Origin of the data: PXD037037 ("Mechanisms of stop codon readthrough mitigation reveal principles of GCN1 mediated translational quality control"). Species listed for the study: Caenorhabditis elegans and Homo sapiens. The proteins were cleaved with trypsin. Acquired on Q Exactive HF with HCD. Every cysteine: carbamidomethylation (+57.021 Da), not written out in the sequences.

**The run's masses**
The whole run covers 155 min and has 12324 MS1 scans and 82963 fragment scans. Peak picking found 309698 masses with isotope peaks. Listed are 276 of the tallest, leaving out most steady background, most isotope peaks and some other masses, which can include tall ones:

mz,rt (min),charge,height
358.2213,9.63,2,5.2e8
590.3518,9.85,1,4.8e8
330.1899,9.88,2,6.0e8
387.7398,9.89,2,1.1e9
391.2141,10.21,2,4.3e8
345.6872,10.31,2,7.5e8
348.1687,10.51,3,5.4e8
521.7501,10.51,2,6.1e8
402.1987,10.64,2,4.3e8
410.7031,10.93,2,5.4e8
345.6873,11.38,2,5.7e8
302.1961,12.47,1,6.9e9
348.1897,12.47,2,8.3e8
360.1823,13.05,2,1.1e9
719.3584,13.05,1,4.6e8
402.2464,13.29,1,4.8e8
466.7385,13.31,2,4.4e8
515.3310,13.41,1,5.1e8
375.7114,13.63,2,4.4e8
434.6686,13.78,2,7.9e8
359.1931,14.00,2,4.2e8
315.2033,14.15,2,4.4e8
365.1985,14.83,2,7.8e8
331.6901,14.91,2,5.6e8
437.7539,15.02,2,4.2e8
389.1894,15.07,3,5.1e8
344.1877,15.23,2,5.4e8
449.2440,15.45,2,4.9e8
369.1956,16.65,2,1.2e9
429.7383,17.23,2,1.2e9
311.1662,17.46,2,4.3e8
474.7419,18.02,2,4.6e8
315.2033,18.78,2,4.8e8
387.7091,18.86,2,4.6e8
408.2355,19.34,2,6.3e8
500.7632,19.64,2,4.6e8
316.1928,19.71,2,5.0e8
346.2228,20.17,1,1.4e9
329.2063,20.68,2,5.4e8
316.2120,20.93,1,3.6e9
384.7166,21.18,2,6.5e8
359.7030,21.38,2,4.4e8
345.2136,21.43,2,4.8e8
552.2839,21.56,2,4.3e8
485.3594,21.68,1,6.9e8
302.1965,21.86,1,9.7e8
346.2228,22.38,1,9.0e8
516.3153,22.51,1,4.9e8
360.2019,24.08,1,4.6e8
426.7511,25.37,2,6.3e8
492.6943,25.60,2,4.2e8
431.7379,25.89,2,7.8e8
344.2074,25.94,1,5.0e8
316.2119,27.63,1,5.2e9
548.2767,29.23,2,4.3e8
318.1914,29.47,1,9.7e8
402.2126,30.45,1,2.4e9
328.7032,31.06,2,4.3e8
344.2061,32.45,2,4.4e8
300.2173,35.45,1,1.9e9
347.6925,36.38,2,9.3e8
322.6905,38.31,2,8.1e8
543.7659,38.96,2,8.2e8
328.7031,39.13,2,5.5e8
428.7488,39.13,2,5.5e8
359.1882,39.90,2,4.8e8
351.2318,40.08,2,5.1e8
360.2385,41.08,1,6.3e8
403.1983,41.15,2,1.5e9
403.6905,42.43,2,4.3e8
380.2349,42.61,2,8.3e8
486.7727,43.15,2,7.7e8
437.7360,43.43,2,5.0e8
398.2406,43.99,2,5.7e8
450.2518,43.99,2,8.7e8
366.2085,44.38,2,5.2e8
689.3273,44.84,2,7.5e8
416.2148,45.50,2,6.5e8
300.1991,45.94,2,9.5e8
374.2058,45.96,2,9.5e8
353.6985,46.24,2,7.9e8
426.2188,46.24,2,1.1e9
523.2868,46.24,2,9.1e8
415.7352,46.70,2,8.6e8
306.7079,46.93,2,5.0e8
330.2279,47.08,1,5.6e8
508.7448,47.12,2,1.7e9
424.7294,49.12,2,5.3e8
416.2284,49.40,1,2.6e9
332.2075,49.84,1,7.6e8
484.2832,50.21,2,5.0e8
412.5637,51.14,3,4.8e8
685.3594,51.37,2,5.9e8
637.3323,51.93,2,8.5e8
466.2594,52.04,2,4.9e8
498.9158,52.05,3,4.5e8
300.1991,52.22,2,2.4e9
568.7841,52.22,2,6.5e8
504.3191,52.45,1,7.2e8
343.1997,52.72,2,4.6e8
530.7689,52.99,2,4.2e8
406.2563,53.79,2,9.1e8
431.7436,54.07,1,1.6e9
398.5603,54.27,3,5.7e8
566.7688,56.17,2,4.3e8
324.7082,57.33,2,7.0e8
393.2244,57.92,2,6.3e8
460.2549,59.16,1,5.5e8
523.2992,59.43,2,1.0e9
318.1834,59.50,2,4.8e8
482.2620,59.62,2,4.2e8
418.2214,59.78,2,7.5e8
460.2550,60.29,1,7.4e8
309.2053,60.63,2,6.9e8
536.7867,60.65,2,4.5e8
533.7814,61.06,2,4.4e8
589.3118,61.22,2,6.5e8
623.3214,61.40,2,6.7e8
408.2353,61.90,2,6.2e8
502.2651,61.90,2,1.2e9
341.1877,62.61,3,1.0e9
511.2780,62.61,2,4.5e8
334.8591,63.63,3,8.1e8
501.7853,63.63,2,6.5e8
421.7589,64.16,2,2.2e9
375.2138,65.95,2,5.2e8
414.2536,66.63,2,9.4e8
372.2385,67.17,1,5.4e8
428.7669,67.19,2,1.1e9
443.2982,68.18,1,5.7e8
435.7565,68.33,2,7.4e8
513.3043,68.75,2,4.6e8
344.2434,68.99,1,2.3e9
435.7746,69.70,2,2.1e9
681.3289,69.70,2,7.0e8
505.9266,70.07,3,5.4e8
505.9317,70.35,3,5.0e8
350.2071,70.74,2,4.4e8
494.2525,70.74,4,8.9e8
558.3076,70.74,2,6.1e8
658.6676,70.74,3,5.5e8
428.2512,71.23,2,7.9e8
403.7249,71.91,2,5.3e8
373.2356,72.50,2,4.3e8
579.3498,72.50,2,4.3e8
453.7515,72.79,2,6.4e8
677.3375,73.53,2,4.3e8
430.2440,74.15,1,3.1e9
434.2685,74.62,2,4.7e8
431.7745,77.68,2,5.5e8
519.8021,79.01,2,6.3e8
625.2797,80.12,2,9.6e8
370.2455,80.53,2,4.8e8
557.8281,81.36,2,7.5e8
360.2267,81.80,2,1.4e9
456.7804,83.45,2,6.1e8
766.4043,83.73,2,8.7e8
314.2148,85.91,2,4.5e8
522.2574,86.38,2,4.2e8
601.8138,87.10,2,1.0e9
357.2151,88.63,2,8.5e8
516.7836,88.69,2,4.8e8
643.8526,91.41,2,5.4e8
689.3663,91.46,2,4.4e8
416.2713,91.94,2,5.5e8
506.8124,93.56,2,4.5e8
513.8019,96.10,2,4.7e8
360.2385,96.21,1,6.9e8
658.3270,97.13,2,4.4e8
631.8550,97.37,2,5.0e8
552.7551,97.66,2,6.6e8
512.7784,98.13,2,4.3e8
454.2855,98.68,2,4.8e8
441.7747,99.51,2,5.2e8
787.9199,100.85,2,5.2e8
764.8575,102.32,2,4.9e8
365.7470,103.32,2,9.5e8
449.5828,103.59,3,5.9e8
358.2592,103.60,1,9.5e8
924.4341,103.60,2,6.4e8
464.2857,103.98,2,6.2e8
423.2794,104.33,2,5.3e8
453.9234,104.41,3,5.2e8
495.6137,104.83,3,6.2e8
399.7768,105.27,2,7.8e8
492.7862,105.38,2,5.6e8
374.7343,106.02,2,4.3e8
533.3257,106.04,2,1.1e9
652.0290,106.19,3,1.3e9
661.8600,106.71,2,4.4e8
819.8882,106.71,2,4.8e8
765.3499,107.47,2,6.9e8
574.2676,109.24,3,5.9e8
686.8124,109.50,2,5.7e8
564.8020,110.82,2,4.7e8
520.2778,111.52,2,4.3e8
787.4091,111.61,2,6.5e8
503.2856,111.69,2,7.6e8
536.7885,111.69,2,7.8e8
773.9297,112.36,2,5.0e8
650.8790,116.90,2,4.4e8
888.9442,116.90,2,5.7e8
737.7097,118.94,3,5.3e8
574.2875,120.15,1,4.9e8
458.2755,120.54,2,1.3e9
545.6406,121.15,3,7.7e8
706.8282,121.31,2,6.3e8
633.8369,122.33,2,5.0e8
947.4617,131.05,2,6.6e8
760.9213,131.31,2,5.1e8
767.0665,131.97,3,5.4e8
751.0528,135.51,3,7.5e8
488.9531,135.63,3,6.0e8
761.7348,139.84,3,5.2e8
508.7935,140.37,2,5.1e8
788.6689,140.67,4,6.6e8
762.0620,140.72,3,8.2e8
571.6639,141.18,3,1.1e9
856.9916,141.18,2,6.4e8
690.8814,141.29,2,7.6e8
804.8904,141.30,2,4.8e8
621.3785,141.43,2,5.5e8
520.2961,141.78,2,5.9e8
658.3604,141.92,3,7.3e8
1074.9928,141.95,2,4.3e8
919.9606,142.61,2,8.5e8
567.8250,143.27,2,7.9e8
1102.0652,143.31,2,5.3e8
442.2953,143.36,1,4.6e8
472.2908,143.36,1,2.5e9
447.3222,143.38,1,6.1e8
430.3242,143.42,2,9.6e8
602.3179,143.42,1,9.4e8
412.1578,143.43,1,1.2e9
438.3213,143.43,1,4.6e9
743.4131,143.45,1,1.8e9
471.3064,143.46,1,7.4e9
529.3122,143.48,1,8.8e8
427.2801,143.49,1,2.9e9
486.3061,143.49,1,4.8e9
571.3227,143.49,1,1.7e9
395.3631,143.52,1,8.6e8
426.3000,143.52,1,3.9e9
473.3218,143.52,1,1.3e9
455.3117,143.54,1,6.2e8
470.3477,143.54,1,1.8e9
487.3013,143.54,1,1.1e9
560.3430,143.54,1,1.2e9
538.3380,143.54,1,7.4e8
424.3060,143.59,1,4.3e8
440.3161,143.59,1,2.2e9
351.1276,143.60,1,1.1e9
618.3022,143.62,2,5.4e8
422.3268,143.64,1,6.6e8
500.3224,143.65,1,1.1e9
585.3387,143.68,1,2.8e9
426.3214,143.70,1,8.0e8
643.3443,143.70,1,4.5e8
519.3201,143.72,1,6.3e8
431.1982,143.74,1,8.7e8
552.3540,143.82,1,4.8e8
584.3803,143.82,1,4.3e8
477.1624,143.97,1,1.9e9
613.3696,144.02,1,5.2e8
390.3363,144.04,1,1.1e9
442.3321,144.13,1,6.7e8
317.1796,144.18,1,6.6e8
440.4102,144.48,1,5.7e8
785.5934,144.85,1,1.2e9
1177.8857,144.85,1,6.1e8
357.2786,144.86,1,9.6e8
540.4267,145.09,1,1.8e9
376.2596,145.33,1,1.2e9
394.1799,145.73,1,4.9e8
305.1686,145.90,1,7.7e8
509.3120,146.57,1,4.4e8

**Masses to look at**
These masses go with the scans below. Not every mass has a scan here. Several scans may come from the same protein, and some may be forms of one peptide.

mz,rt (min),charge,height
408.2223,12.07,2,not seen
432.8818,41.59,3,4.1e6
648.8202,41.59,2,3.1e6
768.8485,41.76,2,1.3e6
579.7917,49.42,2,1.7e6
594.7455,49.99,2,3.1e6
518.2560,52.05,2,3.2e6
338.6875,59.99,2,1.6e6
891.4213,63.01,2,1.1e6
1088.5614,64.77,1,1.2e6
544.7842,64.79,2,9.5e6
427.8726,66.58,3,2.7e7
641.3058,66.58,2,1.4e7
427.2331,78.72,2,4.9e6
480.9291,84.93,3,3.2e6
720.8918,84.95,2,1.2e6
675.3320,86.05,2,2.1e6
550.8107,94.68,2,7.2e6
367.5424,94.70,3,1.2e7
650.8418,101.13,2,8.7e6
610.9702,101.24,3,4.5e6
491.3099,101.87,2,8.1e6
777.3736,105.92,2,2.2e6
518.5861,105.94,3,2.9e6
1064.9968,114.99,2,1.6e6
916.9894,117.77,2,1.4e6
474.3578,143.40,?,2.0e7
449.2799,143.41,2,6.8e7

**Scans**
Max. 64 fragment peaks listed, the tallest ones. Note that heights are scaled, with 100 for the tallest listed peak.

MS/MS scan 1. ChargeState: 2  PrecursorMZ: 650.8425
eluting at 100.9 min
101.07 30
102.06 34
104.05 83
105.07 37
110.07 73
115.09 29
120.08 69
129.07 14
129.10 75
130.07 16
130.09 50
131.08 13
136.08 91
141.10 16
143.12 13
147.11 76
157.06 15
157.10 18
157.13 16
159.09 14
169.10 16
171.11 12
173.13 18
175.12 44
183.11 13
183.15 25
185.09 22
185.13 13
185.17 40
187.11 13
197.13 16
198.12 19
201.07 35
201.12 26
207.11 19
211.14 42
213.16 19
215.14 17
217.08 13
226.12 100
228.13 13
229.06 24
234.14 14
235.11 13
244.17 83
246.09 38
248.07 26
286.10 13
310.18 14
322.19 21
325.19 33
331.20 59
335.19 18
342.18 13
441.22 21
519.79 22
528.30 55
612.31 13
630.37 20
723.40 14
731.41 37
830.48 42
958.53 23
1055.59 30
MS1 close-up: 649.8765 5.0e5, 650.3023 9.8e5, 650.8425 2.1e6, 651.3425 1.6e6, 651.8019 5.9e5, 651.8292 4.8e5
Candidates, best first:
1) MNPQVTWISPK (high, 99%)
Marked peaks: {"y(1)": 147.11, "y(2)": 244.17, "y(3)": 331.20, "y(5)": 630.37, "y(6)": 731.41, "y(7)": 830.48, "y(8)": 958.53, "y(9)": 1055.59, "y(9) 2+": 528.30, "b(2)": 246.09, "y(1)-H2O": 129.10, "y(1)-NH3": 130.09, "y(9)-NH3 2+": 519.79, "b(2)-NH3": 229.06, "int(PQV)": 325.19, "int(PQVTW)": 612.31, "immonium Q": 101.07, "immonium M": 104.05, "immonium W": 159.09}

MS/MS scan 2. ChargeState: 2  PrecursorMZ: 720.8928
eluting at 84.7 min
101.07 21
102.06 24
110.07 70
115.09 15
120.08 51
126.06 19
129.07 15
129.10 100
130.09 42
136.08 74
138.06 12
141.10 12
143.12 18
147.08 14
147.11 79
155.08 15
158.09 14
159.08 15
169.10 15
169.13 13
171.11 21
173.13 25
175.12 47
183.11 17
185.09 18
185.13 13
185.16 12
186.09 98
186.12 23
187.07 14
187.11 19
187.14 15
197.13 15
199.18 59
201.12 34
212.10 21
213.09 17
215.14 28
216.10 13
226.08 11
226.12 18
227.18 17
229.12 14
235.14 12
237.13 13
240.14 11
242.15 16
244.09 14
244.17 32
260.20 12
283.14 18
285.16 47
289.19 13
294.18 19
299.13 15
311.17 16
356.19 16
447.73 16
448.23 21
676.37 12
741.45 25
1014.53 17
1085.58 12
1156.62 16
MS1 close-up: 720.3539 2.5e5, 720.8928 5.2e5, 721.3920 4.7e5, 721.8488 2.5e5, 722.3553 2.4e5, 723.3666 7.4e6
Candidates, best first:
1) ANVAAGTDPELLAAK (fairly high, 85%)
Marked peaks: {"y(1)": 147.11, "y(3)": 289.19, "y(7)": 741.45, "y(11)": 1085.58, "y(12)": 1156.62, "b(2)": 186.09, "b(3)": 285.16, "b(4)": 356.19, "y(1)-H2O": 129.10, "y(1)-NH3": 130.09, "y(2)-NH3": 201.12, "y(14)-H2O 2+": 676.37, "a(2)": 158.09, "int(VAA)": 242.15, "immonium E": 102.06}

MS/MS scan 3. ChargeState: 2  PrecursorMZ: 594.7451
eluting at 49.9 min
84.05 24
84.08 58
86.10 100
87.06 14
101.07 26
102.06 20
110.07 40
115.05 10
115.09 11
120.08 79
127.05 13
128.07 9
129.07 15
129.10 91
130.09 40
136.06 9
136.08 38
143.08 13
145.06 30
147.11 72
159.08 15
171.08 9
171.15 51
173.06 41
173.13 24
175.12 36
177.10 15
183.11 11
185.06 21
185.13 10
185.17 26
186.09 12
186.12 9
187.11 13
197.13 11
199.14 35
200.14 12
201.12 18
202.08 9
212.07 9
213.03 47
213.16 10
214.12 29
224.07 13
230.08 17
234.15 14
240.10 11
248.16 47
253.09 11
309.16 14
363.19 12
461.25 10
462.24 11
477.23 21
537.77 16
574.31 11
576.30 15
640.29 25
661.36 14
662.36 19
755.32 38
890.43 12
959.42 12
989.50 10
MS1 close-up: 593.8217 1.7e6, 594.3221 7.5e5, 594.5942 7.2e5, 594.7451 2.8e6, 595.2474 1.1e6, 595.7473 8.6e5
Candidates, best first:
1) N(deam)GGGFDYNDTK (high, 98%)
Marked peaks: {"y(1)": 147.11, "y(2)": 248.16, "y(3)": 363.19, "y(4)": 477.23, "y(5)": 640.29, "y(6)": 755.32, "y(8)": 959.42, "b(2)": 173.06, "b(3)": 230.08, "y(1)-H2O": 129.10, "y(1)-NH3": 130.09, "b(3)-H2O": 212.07, "a(2)": 145.06, "a(3)": 202.08, "immonium K-NH3": 84.08, "immonium N": 87.06, "immonium F": 120.08, "immonium Y": 136.08}

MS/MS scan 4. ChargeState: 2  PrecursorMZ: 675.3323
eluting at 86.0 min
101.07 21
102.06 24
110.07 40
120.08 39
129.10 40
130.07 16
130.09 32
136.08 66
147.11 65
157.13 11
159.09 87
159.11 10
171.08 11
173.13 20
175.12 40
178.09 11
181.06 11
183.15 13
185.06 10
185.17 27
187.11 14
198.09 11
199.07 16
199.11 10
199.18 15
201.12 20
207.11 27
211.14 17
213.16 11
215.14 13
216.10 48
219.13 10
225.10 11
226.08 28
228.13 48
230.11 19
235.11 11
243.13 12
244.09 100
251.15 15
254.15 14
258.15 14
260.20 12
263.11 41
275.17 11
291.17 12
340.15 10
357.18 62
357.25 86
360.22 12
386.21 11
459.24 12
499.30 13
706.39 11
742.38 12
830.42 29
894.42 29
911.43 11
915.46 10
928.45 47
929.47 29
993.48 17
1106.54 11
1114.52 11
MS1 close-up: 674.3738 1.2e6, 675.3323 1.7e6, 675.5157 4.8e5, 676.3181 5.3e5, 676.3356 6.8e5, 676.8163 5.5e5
Candidates, best first:
1) NELVSM(ox)NWNVK (high, 99%)
Marked peaks: {"y(1)": 147.11, "y(3)": 360.22, "y(7)": 894.42, "y(8)": 993.48, "b(2)": 244.09, "b(3)": 357.18, "y(1)-H2O": 129.10, "y(1)-NH3": 130.09, "y(7)-CH4SO": 830.42, "b(2)-H2O": 226.08, "b(3)-NH3": 340.15, "a(2)": 216.10, "immonium E": 102.06, "immonium W": 159.09}

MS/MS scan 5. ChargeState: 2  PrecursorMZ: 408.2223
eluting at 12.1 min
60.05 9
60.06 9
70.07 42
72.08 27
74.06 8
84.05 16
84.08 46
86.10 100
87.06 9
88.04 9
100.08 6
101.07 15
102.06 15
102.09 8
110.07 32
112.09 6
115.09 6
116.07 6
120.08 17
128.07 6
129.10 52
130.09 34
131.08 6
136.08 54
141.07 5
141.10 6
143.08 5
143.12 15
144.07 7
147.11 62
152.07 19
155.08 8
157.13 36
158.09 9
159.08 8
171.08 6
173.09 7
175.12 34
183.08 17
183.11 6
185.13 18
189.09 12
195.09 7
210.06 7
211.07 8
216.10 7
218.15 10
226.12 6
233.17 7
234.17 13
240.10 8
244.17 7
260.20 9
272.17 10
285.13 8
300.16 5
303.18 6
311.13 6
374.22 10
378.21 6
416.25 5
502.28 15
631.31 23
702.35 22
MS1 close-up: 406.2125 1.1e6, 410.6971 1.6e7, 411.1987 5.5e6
Candidates, best first:
1) LAEQAQR (fairly high, 95%)
Marked peaks: {"y(1)": 175.12, "y(2)": 303.18, "y(3)": 374.22, "y(4)": 502.28, "y(5)": 631.31, "y(6)": 702.35, "b(2)": 185.13, "y(1)-NH3": 158.09, "a(2)": 157.13, "immonium E-H2O": 84.05, "immonium L/I": 86.10, "immonium Q": 101.07, "immonium E": 102.06, "immonium R-NH3": 112.09}

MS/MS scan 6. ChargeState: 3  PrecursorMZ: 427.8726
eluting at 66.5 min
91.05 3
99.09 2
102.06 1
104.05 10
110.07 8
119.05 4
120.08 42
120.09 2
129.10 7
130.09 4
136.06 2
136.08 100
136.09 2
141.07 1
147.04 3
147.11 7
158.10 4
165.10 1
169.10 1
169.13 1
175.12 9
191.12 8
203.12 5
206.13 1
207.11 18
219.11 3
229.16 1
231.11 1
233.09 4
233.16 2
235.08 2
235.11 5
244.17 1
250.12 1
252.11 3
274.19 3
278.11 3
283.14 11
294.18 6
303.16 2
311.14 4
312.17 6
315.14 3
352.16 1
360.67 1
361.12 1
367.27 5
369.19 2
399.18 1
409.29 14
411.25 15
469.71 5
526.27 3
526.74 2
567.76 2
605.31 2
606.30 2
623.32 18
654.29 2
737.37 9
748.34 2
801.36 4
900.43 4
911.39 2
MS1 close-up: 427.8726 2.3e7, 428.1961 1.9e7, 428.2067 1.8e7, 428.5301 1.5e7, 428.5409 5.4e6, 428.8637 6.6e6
Candidates, best first:
1) YAFYNPDHVR (high, 99%)
Marked peaks: {"y(1)": 175.12, "y(2)": 274.19, "y(3)": 411.25, "y(3) 2+": 206.13, "y(4)": 526.27, "y(5)": 623.32, "y(5) 2+": 312.17, "y(6)": 737.37, "y(6) 2+": 369.19, "y(7)": 900.43, "b(2)": 235.11, "y(5)-H2O": 605.31, "y(5)-NH3": 606.30, "y(5)-H2O 2+": 303.16, "y(6)-NH3 2+": 360.67, "a(2)": 207.11, "int(AF-CO)": 191.12, "int(AF)": 219.11, "int(YN-CO)": 250.12, "int(YN)": 278.11, "int(FY-CO)": 283.14, "int(FY)": 311.14, "int(DHV)": 352.16, "immonium H": 110.07, "immonium F": 120.08, "immonium Y": 136.08}

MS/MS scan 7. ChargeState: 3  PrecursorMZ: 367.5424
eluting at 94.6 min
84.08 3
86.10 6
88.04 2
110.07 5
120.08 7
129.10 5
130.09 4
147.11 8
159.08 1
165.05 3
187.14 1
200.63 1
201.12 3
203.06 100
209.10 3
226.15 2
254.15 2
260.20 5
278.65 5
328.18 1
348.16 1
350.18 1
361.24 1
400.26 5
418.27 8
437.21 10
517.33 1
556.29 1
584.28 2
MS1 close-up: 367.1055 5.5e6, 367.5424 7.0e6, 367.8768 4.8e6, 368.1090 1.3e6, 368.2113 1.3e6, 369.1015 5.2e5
Candidates, best first:
1) DIHAFVGTLK (high, 99%)
Marked peaks: {"y(1)": 147.11, "y(2)": 260.20, "y(3)": 361.24, "y(4)": 418.27, "y(5)": 517.33, "b(4)": 437.21, "b(5)": 584.28, "y(1)-H2O": 129.10, "y(1)-NH3": 130.09, "y(4)-H2O": 400.26, "y(4)-H2O 2+": 200.63, "b(3)-H2O": 348.16, "a(1)": 88.04, "a(2)": 201.12, "a(5)": 556.29, "immonium K-NH3": 84.08, "immonium L/I": 86.10, "immonium H": 110.07, "immonium F": 120.08}

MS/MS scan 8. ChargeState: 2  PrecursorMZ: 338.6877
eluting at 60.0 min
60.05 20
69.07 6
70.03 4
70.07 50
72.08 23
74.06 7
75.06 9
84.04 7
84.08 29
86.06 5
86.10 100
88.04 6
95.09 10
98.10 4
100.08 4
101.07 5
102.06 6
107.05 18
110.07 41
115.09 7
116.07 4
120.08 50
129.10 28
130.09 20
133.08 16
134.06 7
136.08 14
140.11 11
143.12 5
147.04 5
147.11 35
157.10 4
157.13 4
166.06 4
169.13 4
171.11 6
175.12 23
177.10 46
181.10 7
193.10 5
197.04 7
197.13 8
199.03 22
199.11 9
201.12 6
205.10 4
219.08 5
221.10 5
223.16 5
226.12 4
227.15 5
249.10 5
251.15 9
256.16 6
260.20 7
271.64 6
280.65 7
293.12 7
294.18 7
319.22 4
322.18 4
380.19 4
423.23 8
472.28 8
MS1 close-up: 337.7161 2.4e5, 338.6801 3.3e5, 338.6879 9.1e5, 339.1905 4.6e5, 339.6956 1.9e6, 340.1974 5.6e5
Candidates, best first: no confident match

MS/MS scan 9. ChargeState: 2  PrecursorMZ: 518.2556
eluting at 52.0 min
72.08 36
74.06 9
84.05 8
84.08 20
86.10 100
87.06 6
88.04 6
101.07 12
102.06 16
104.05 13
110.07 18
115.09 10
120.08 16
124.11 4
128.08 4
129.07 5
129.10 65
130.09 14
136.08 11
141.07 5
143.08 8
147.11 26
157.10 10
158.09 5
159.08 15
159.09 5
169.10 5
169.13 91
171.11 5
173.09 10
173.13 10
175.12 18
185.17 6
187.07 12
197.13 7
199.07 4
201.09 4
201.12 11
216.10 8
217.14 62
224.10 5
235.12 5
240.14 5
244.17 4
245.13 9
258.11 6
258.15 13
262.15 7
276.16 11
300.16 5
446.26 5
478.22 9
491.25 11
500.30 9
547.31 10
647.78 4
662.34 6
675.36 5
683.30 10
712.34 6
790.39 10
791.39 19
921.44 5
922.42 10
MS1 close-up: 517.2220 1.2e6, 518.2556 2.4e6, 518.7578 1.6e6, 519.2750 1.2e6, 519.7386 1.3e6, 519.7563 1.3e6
Candidates, best first:
1) LMEDTGLEK (high, 99%)
Marked peaks: {"y(1)": 147.11, "y(2)": 276.16, "y(4)": 446.26, "y(5)": 547.31, "y(6)": 662.34, "y(7)": 791.39, "y(8)": 922.42, "b(2)": 245.13, "y(1)-H2O": 129.10, "y(1)-NH3": 130.09, "y(2)-H2O": 258.15, "a(2)": 217.14, "int(GLE)": 300.16, "immonium T": 74.06, "immonium E-H2O": 84.05, "immonium K-NH3": 84.08, "immonium L/I": 86.10, "immonium D": 88.04, "immonium E": 102.06, "immonium M": 104.05}

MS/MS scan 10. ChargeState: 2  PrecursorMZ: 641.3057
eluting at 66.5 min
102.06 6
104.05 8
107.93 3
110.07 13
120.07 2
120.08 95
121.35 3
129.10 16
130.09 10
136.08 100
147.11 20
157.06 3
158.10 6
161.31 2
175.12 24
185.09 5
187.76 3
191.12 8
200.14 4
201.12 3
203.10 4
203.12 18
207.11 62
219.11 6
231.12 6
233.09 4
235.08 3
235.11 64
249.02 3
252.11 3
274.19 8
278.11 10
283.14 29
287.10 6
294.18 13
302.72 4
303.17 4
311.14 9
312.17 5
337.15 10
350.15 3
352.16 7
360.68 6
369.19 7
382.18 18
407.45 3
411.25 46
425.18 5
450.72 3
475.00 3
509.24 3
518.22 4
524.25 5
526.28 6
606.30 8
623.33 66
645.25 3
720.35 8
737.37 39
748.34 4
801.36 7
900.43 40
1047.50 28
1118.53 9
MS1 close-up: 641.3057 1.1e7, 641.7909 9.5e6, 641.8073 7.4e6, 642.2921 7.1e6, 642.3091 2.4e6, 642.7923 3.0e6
Same neutral mass as scan 6, in a different charge state and at about the same time. Recurring here: that scan's y(2), y(3), y(4), y(5), y(5) 2+, y(6), y(6) 2+ and y(7).
Candidates, best first:
1) YAFYNPDHVR (high, 99%)
Marked peaks: {"y(1)": 175.12, "y(2)": 274.19, "y(3)": 411.25, "y(4)": 526.28, "y(5)": 623.33, "y(5) 2+": 312.17, "y(6)": 737.37, "y(6) 2+": 369.19, "y(7)": 900.43, "y(7) 2+": 450.72, "y(8)": 1047.50, "y(8) 2+": 524.25, "y(9)": 1118.53, "b(2)": 235.11, "b(3)": 382.18, "y(4)-NH3": 509.24, "y(5)-NH3": 606.30, "y(5)-H2O 2+": 303.17, "y(6)-NH3": 720.35, "y(6)-NH3 2+": 360.68, "a(2)": 207.11, "int(AF-CO)": 191.12, "int(AF)": 219.11, "int(YN)": 278.11, "int(FY-CO)": 283.14, "int(FY)": 311.14, "int(DHV)": 352.16, "int(FYN)": 425.18, "immonium H": 110.07, "immonium F": 120.08, "immonium Y": 136.08}

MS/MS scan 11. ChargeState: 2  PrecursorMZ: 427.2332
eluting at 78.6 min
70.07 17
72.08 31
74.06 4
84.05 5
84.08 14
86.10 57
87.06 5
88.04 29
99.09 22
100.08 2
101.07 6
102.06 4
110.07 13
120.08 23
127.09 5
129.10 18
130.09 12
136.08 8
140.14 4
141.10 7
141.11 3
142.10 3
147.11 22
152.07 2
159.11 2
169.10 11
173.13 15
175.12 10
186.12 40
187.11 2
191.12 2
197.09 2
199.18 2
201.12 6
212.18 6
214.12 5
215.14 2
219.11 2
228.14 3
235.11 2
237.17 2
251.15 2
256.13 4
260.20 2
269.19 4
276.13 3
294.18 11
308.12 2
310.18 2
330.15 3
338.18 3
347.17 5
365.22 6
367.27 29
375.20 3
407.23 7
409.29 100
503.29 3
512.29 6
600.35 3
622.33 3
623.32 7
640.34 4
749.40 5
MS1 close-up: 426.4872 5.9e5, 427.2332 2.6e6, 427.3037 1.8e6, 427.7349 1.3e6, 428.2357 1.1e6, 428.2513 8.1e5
Candidates, best first:
1) NVQFAFK (high, 99%)
Marked peaks: {"y(1)": 147.11, "y(2)": 294.18, "y(3)": 365.22, "y(4)": 512.29, "y(5)": 640.34, "b(2)": 214.12, "y(1)-H2O": 129.10, "y(1)-NH3": 130.09, "y(5)-NH3": 623.32, "b(2)-NH3": 197.09, "a(1)": 87.06, "a(2)": 186.12, "int(QFA)": 347.17, "int(VQF)": 375.20, "immonium V": 72.08, "immonium Q-NH3": 84.05, "immonium K-NH3": 84.08, "immonium Q": 101.07, "immonium F": 120.08}

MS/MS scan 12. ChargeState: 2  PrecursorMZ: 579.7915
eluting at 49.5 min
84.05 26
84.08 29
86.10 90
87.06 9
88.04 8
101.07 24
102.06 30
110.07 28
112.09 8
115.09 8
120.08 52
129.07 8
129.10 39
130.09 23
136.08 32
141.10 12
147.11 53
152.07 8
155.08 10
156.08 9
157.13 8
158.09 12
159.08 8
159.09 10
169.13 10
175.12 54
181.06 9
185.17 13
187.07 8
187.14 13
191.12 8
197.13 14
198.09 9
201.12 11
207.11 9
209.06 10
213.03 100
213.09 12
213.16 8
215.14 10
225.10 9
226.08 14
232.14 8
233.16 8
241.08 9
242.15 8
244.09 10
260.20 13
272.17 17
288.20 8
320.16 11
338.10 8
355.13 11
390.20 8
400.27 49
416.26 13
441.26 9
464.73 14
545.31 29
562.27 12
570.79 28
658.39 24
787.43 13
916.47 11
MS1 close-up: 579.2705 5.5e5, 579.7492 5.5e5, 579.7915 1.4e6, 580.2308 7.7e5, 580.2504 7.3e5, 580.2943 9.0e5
Candidates, best first:
1) QNEELEQIR (high, 99%)
Marked peaks: {"y(1)": 175.12, "y(2)": 288.20, "y(3)": 416.26, "y(4)": 545.31, "y(5)": 658.39, "y(6)": 787.43, "y(7)": 916.47, "y(1)-NH3": 158.09, "b(2)-H2O": 225.10, "b(2)-NH3": 226.08, "b(3)-NH3": 355.13, "a(1)": 101.07, "prec-H2O 2+": 570.79, "immonium E-H2O": 84.05, "immonium L/I": 86.10, "immonium N": 87.06, "immonium E": 102.06, "immonium R-NH3": 112.09}

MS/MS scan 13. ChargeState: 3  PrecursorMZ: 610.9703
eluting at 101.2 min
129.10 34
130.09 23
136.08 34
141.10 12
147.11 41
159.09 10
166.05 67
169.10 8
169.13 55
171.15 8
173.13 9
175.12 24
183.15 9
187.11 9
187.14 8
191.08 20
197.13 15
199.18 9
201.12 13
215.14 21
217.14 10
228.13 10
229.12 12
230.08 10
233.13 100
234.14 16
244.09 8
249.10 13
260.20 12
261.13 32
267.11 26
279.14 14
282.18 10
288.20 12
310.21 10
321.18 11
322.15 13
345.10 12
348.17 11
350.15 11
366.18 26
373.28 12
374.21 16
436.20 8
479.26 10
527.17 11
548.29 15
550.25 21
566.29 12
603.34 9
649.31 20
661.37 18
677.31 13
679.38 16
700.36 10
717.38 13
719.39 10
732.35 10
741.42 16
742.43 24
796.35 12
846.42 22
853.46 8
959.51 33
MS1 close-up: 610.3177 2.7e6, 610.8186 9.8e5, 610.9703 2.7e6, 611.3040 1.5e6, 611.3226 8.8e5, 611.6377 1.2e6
Candidates, best first:
1) EHVLSLLDQM(ox)VNDSSK (high, 99%)
Marked peaks: {"y(1)": 147.11, "y(2)": 234.14, "y(3)": 321.18, "y(4)": 436.20, "y(5)": 550.25, "y(6)": 649.31, "y(7)": 796.35, "b(2)": 267.11, "b(3)": 366.18, "b(4)": 479.26, "b(5)": 566.29, "b(6)": 679.38, "y(1)-H2O": 129.10, "y(1)-NH3": 130.09, "y(7)-CH4SO": 732.35, "b(2)-H2O": 249.10, "b(3)-H2O": 348.17, "b(5)-H2O": 548.29, "b(6)-H2O": 661.37}
Further peaks fit a co-eluting peptide: M(ox)LLENDDLLK (2+, m/z 610.32): y(2) 260.20, b(2) 261.13, y(3) 373.28, b(3) 374.21, y(5) 603.34, y(6) 717.38, y(7) 846.42, y(8) 959.51

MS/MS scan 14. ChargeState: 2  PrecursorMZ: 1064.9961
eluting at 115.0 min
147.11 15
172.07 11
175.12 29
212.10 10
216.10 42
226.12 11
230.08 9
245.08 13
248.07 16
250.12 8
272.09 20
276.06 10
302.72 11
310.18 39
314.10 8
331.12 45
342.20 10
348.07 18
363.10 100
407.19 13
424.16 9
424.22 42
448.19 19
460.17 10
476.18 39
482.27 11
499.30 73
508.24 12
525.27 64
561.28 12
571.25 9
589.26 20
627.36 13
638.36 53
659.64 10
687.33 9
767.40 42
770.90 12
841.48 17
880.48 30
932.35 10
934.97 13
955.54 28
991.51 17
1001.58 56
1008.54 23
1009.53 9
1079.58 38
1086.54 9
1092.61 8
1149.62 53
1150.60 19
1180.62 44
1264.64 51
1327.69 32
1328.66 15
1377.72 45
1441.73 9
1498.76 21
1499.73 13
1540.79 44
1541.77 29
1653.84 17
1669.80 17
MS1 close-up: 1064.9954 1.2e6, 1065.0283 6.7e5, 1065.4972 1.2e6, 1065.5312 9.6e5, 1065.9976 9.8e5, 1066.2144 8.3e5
Candidates, best first:
1) TNDEGNGNFTAQLELTNYK (high, 99%)
Marked peaks: {"y(1)": 147.11, "y(2)": 310.18, "y(3)": 424.22, "y(4)": 525.27, "y(5)": 638.36, "y(6)": 767.40, "y(7)": 880.48, "y(8)": 1008.54, "y(9)": 1079.58, "y(10)": 1180.62, "y(11)": 1327.69, "y(12)": 1441.73, "y(13)": 1498.76, "y(15)": 1669.80, "b(2)": 216.10, "b(3)": 331.12, "b(4)": 460.17, "y(3)-NH3": 407.19, "y(4)-NH3": 508.24, "y(8)-NH3": 991.51, "b(3)-NH3": 314.10, "b(9)-NH3": 932.35, "int(GN)": 172.07, "int(ND)": 230.08, "int(DE)": 245.08}

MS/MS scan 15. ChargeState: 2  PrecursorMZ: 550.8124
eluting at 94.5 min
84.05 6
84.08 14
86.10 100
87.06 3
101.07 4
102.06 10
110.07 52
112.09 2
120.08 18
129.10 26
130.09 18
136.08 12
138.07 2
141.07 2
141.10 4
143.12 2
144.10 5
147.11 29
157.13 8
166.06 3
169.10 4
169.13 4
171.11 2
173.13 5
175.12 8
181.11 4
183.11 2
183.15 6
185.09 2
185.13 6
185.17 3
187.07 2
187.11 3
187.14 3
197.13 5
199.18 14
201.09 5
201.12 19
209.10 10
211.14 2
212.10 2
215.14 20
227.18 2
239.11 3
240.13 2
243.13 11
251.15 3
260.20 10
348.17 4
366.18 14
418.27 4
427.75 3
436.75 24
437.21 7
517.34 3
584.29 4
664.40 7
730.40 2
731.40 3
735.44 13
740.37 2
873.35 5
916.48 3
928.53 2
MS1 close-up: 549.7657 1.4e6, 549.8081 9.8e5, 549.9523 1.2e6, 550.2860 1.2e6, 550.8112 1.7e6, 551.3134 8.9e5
Same neutral mass as scan 7, at another charge and at about the same time. The peaks in common include scan 7's b(5), y(1), y(2), y(4) and y(5).
Candidates, best first:
1) DIHAFVGTLK (high, 99%)
Marked peaks: {"y(1)": 147.11, "y(2)": 260.20, "y(4)": 418.27, "y(5)": 517.34, "y(6)": 664.40, "y(7)": 735.44, "y(8) 2+": 436.75, "b(3)": 366.18, "b(5)": 584.29, "b(7)": 740.37, "y(1)-H2O": 129.10, "y(1)-NH3": 130.09, "y(8)-H2O 2+": 427.75, "b(3)-H2O": 348.17, "a(2)": 201.12, "int(HA-CO)": 181.11, "int(TL-CO)": 187.14, "int(TL-H2O)": 197.13, "int(HA)": 209.10, "int(TL)": 215.14, "int(IH)": 251.15, "immonium K-NH3": 84.08, "immonium L/I": 86.10, "immonium H": 110.07, "immonium F": 120.08}

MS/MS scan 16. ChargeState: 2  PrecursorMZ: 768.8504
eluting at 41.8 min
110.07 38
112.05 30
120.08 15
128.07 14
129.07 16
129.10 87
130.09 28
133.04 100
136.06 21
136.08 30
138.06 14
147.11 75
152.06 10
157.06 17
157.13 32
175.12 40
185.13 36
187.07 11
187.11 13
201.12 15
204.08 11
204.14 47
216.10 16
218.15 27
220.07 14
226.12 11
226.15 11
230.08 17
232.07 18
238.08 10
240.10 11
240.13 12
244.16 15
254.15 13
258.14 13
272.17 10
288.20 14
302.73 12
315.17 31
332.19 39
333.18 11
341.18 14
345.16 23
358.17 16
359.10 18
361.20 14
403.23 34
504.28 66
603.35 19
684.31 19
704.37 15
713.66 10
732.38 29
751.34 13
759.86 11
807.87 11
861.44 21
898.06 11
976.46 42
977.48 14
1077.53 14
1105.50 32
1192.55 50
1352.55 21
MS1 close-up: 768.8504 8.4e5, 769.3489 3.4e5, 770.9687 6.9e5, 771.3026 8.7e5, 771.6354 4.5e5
Candidates, best first:
1) IACSEDEEVTANAK (high, 99%)
Marked peaks: {"y(1)": 147.11, "y(2)": 218.15, "y(3)": 332.19, "y(4)": 403.23, "y(5)": 504.28, "y(6)": 603.35, "y(7)": 732.38, "y(8)": 861.44, "y(9)": 976.46, "y(10)": 1105.50, "y(11)": 1192.55, "y(12)": 1352.55, "b(2)": 185.13, "b(3)": 345.16, "y(1)-H2O": 129.10, "y(1)-NH3": 130.09, "y(2)-NH3": 201.12, "y(3)-NH3": 315.17, "a(2)": 157.13, "int(AC-CO)": 204.08, "int(AC)": 232.07, "immonium C(cam)": 133.04}

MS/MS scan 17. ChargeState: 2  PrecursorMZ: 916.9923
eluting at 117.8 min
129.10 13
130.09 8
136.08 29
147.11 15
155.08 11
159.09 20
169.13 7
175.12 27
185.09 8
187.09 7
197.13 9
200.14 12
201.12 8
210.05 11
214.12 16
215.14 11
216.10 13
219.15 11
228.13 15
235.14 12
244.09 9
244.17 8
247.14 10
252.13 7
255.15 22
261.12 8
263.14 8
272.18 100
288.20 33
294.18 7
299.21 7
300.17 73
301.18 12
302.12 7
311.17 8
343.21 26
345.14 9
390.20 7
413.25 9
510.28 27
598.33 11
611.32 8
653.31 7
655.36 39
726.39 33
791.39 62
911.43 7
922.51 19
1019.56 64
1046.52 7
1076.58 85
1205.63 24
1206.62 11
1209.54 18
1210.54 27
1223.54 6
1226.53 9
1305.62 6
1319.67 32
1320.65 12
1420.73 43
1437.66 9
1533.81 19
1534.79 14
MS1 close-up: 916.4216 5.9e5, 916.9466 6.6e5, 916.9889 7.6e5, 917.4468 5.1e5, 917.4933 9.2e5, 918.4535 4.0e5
Candidates, best first:
1) WIITNEGPPVAGPSAPAR (high, 99%)
Marked peaks: {"y(1)": 175.12, "y(3)": 343.21, "y(6)": 598.33, "y(7)": 655.36, "y(8)": 726.39, "y(10)": 922.51, "y(11)": 1019.56, "y(11) 2+": 510.28, "y(12)": 1076.58, "y(13)": 1205.63, "y(14)": 1319.67, "y(15)": 1420.73, "y(16)": 1533.81, "b(2)": 300.17, "b(3)": 413.25, "b(5)-NH3": 611.32, "a(2)": 272.18, "int(GP)": 155.08, "int(PV-CO)": 169.13, "int(PS)": 185.09, "int(PV)": 197.13, "int(IT)": 215.14, "int(TN)": 216.10, "int(VAG)": 228.13, "int(NE)": 244.09, "int(GPP)": 252.13, "int(PPV)": 294.18, "int(TNE)": 345.14, "immonium W": 159.09}

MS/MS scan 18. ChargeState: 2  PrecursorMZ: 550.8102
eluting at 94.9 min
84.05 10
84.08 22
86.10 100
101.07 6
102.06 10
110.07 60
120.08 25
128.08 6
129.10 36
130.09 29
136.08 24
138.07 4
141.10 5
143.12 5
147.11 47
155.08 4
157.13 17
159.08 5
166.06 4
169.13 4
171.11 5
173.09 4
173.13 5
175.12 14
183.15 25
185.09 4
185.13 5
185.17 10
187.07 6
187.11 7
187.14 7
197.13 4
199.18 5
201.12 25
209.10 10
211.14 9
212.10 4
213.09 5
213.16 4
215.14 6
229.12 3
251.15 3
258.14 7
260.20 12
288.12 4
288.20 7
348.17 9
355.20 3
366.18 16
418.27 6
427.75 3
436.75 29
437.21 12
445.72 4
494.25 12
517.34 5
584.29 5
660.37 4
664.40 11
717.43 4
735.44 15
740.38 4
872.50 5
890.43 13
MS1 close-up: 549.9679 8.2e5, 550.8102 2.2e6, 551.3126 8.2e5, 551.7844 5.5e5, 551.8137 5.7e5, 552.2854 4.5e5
The same neutral mass as scan 7, at another charge and at about the same time. Shared peaks include scan 7's b(4), b(5), y(1), y(2), y(4) and y(5).
Candidates, best first:
1) DIHAFVGTLK (high, 99%)
Marked peaks: {"y(1)": 147.11, "y(2)": 260.20, "y(4)": 418.27, "y(5)": 517.34, "y(6)": 664.40, "y(7)": 735.44, "y(8)": 872.50, "y(8) 2+": 436.75, "b(2)": 229.12, "b(3)": 366.18, "b(4)": 437.21, "b(5)": 584.29, "b(7)": 740.38, "y(1)-H2O": 129.10, "y(1)-NH3": 130.09, "y(7)-H2O": 717.43, "y(8)-H2O 2+": 427.75, "b(3)-H2O": 348.17, "a(2)": 201.12, "int(GT)": 159.08, "int(TL-CO)": 187.14, "int(TL-H2O)": 197.13, "int(HA)": 209.10, "int(TL)": 215.14, "int(IH)": 251.15, "int(VGT)": 258.14, "immonium K-NH3": 84.08, "immonium L/I": 86.10, "immonium H": 110.07, "immonium F": 120.08}

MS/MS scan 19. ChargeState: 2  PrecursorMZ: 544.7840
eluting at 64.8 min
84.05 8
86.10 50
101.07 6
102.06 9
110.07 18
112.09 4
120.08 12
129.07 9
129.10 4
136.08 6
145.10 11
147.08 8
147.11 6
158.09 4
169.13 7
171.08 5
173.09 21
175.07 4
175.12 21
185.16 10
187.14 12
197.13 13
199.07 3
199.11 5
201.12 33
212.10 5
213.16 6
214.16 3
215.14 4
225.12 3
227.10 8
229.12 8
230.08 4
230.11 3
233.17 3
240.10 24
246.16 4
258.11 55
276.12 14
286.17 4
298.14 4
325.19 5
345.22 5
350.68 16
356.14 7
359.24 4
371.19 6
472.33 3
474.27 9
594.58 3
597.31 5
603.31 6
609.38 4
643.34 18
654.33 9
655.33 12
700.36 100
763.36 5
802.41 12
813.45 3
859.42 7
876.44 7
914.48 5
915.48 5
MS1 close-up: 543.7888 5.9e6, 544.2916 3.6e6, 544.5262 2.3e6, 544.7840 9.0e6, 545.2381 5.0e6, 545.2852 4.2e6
Candidates, best first:
1) SSTIPEELGR (high, 99%)
Marked peaks: {"y(1)": 175.12, "y(3)": 345.22, "y(4)": 474.27, "y(5)": 603.31, "y(6)": 700.36, "y(6) 2+": 350.68, "y(7)": 813.45, "b(2)": 175.07, "b(3)": 276.12, "y(1)-NH3": 158.09, "b(3)-H2O": 258.11, "b(4)-H2O": 371.19, "a(2)": 147.08, "int(TI-CO)": 187.14, "int(TI-H2O)": 197.13, "int(PE-CO)": 199.11, "int(TI)": 215.14, "int(PE)": 227.10, "int(PEE)": 356.14, "immonium E-H2O": 84.05, "immonium L/I": 86.10, "immonium E": 102.06, "immonium R-NH3": 112.09}
Further peaks fit a co-eluting peptide: TALFGPNPNR (2+, m/z 543.79): b(2) 173.09, b(3) 286.17, y(5) 597.31, y(6) 654.33, y(8) 914.48

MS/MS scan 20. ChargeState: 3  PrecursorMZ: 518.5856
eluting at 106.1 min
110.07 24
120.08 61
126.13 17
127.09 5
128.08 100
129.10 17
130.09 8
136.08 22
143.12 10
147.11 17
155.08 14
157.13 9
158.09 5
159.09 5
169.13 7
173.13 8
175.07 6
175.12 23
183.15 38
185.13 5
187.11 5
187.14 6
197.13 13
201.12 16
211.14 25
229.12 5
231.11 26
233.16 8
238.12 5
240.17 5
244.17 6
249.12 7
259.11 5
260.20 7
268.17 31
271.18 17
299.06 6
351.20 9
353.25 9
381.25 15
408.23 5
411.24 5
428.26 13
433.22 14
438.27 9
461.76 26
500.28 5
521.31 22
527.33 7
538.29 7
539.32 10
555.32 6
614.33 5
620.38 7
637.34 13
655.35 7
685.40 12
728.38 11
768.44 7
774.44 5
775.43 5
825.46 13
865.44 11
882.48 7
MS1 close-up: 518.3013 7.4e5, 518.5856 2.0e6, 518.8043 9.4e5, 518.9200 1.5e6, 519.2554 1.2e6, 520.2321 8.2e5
Candidates, best first:
1) EFDSPLHNYIYR (fairly high, 90%)
Marked peaks: {"y(1)": 175.12, "y(4)": 614.33, "y(5)": 728.38, "y(6)": 865.44, "y(6) 2+": 433.22, "y(8) 2+": 538.29, "y(1)-NH3": 158.09, "b(2)-H2O": 259.11, "a(2)": 249.12, "immonium H": 110.07, "immonium F": 120.08, "immonium Y": 136.08}

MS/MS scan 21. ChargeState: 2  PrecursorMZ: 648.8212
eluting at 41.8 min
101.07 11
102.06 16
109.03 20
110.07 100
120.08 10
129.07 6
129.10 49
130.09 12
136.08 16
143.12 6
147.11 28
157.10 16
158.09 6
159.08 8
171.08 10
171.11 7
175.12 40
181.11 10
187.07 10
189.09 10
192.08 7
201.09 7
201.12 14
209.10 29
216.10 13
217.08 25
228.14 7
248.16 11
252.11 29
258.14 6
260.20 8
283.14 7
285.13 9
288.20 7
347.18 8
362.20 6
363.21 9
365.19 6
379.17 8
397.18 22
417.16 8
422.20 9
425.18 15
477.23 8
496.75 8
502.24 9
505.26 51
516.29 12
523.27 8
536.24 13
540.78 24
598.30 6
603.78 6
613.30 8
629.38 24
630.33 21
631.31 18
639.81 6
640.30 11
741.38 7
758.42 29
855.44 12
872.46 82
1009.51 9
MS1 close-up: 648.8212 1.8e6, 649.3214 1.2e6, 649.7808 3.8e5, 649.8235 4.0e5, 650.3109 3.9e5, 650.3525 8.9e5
Candidates, best first:
1) TDAHNELNNLR (high, 99%)
Marked peaks: {"y(1)": 175.12, "y(2)": 288.20, "y(4)": 516.29, "y(5)": 629.38, "y(6)": 758.42, "y(7)": 872.46, "y(8)": 1009.51, "y(8) 2+": 505.26, "y(9) 2+": 540.78, "y(10) 2+": 598.30, "b(2)": 217.08, "b(4)": 425.18, "y(1)-NH3": 158.09, "y(6)-NH3": 741.38, "y(7)-NH3": 855.44, "y(8)-NH3 2+": 496.75, "a(2)": 189.09, "a(4)": 397.18, "prec-H2O 2+": 639.81, "prec-NH3 2+": 640.30, "int(DA-CO)": 159.08, "int(AH-CO)": 181.11, "int(DA)": 187.07, "int(AH)": 209.10, "int(LN)": 228.14, "int(HN)": 252.11, "immonium E": 102.06, "immonium H": 110.07}

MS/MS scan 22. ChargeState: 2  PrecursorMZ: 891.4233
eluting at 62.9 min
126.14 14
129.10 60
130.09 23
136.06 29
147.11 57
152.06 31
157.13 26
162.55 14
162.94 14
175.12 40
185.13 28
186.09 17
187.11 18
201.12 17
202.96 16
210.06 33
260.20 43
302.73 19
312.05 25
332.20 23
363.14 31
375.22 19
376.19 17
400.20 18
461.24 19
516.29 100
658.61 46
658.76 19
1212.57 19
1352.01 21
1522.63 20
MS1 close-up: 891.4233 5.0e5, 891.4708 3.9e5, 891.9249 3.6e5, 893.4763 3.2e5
Candidates, best first: no peptide assigned

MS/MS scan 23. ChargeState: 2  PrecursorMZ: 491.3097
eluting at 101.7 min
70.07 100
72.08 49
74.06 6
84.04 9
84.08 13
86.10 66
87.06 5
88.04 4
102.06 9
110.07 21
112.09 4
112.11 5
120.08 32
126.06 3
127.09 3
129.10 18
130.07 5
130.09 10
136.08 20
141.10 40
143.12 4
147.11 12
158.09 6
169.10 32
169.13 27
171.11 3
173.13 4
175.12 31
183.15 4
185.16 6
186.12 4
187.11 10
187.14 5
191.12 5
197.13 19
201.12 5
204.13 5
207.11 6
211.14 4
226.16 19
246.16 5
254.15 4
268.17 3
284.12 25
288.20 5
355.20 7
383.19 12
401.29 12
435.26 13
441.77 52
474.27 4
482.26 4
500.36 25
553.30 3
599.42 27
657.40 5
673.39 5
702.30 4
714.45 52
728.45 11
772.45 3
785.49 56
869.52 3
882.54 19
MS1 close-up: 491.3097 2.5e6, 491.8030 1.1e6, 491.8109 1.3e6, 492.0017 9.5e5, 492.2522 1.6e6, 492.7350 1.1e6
Candidates, best first:
1) VPADVVLLR (high, 99%)
Marked peaks: {"y(1)": 175.12, "y(2)": 288.20, "y(3)": 401.29, "y(4)": 500.36, "y(5)": 599.42, "y(6)": 714.45, "y(7)": 785.49, "y(8)": 882.54, "y(8) 2+": 441.77, "b(2)": 197.13, "b(3)": 268.17, "b(4)": 383.19, "b(5)": 482.26, "y(1)-NH3": 158.09, "a(2)": 169.13, "a(4)": 355.20, "int(PA-CO)": 141.10, "int(PA)": 169.10, "int(PAD)": 284.12, "immonium P": 70.07, "immonium V": 72.08, "immonium L/I": 86.10, "immonium D": 88.04, "immonium R-NH3": 112.09}

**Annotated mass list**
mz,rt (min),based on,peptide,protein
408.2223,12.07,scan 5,LAEQAQR,gldi-3
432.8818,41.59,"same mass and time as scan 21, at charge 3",TDAHNELNNLR,tat-5
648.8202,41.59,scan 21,TDAHNELNNLR,tat-5
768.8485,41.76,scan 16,IACSEDEEVTANAK,Interferon-related developmental regulator N-terminal domain-containing protein (Q20965)
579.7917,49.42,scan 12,QNEELEQIR,mup-2
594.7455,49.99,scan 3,N(deam)GGGFDYNDTK,tspo-1
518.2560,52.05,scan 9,LMEDTGLEK,pat-6
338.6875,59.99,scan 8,unlabelled,-
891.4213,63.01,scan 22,unlabelled,-
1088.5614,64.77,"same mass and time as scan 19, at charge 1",SSTIPEELGR,tat-5
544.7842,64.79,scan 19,SSTIPEELGR,tat-5
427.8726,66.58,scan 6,YAFYNPDHVR,nuo-3
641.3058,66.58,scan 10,YAFYNPDHVR,nuo-3
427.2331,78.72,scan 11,NVQFAFK,pat-6
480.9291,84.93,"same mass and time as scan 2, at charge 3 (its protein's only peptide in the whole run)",ANVAAGTDPELLAAK,suds-3 (rests on one peptide)
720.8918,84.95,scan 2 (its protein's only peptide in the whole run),ANVAAGTDPELLAAK,suds-3 (rests on one peptide)
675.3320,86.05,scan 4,NELVSM(ox)NWNVK,Y73F4A.1
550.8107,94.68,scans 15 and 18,DIHAFVGTLK,tat-5
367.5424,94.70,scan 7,DIHAFVGTLK,tat-5
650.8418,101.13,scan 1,MNPQVTWISPK,dim-1
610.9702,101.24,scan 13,EHVLSLLDQM(ox)VNDSSK,Interferon-related developmental regulator N-terminal domain-containing protein (Q20965)
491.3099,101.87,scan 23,VPADVVLLR,tat-5
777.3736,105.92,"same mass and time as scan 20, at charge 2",EFDSPLHNYIYR,gldi-3
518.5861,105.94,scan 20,EFDSPLHNYIYR,gldi-3
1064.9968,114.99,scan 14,TNDEGNGNFTAQLELTNYK,dim-1
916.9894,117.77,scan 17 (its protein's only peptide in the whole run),WIITNEGPPVAGPSAPAR,sptf-3 (rests on one peptide)
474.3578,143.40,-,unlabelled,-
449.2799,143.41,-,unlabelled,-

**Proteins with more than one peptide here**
- Scans 1 and 14: 2 peptides of Disorganized muscle protein 1 (dim-1, Q18066). These scans cover residues 559-569 and 583-601 of its 640 residues.
- Scans 5 and 20: 2 peptides of Germ layers disorganized gldi-3 (gldi-3, P46012). These scans cover residues 236-247 and 259-265 of its 952 residues.
- Scans 7, 15, 18, 19, 21 and 23: 4 peptides of Probable phospholipid-transporting ATPase tat-5 (tat-5, G5EBH1). These scans cover residues 220-228, 282-291, 426-435 and 737-747 of its 1074 residues.
- Scans 9 and 11: 2 peptides of Paralyzed arrest at two-fold protein 6 (pat-6, O16785). These scans cover residues 330-345 of its 375 residues.
- Scans 13 and 16: 2 peptides of Interferon-related developmental regulator N-terminal domain-containing protein (CELE_F58B3.6, Q20965). These scans cover residues 171-184 and 276-291 of its 410 residues.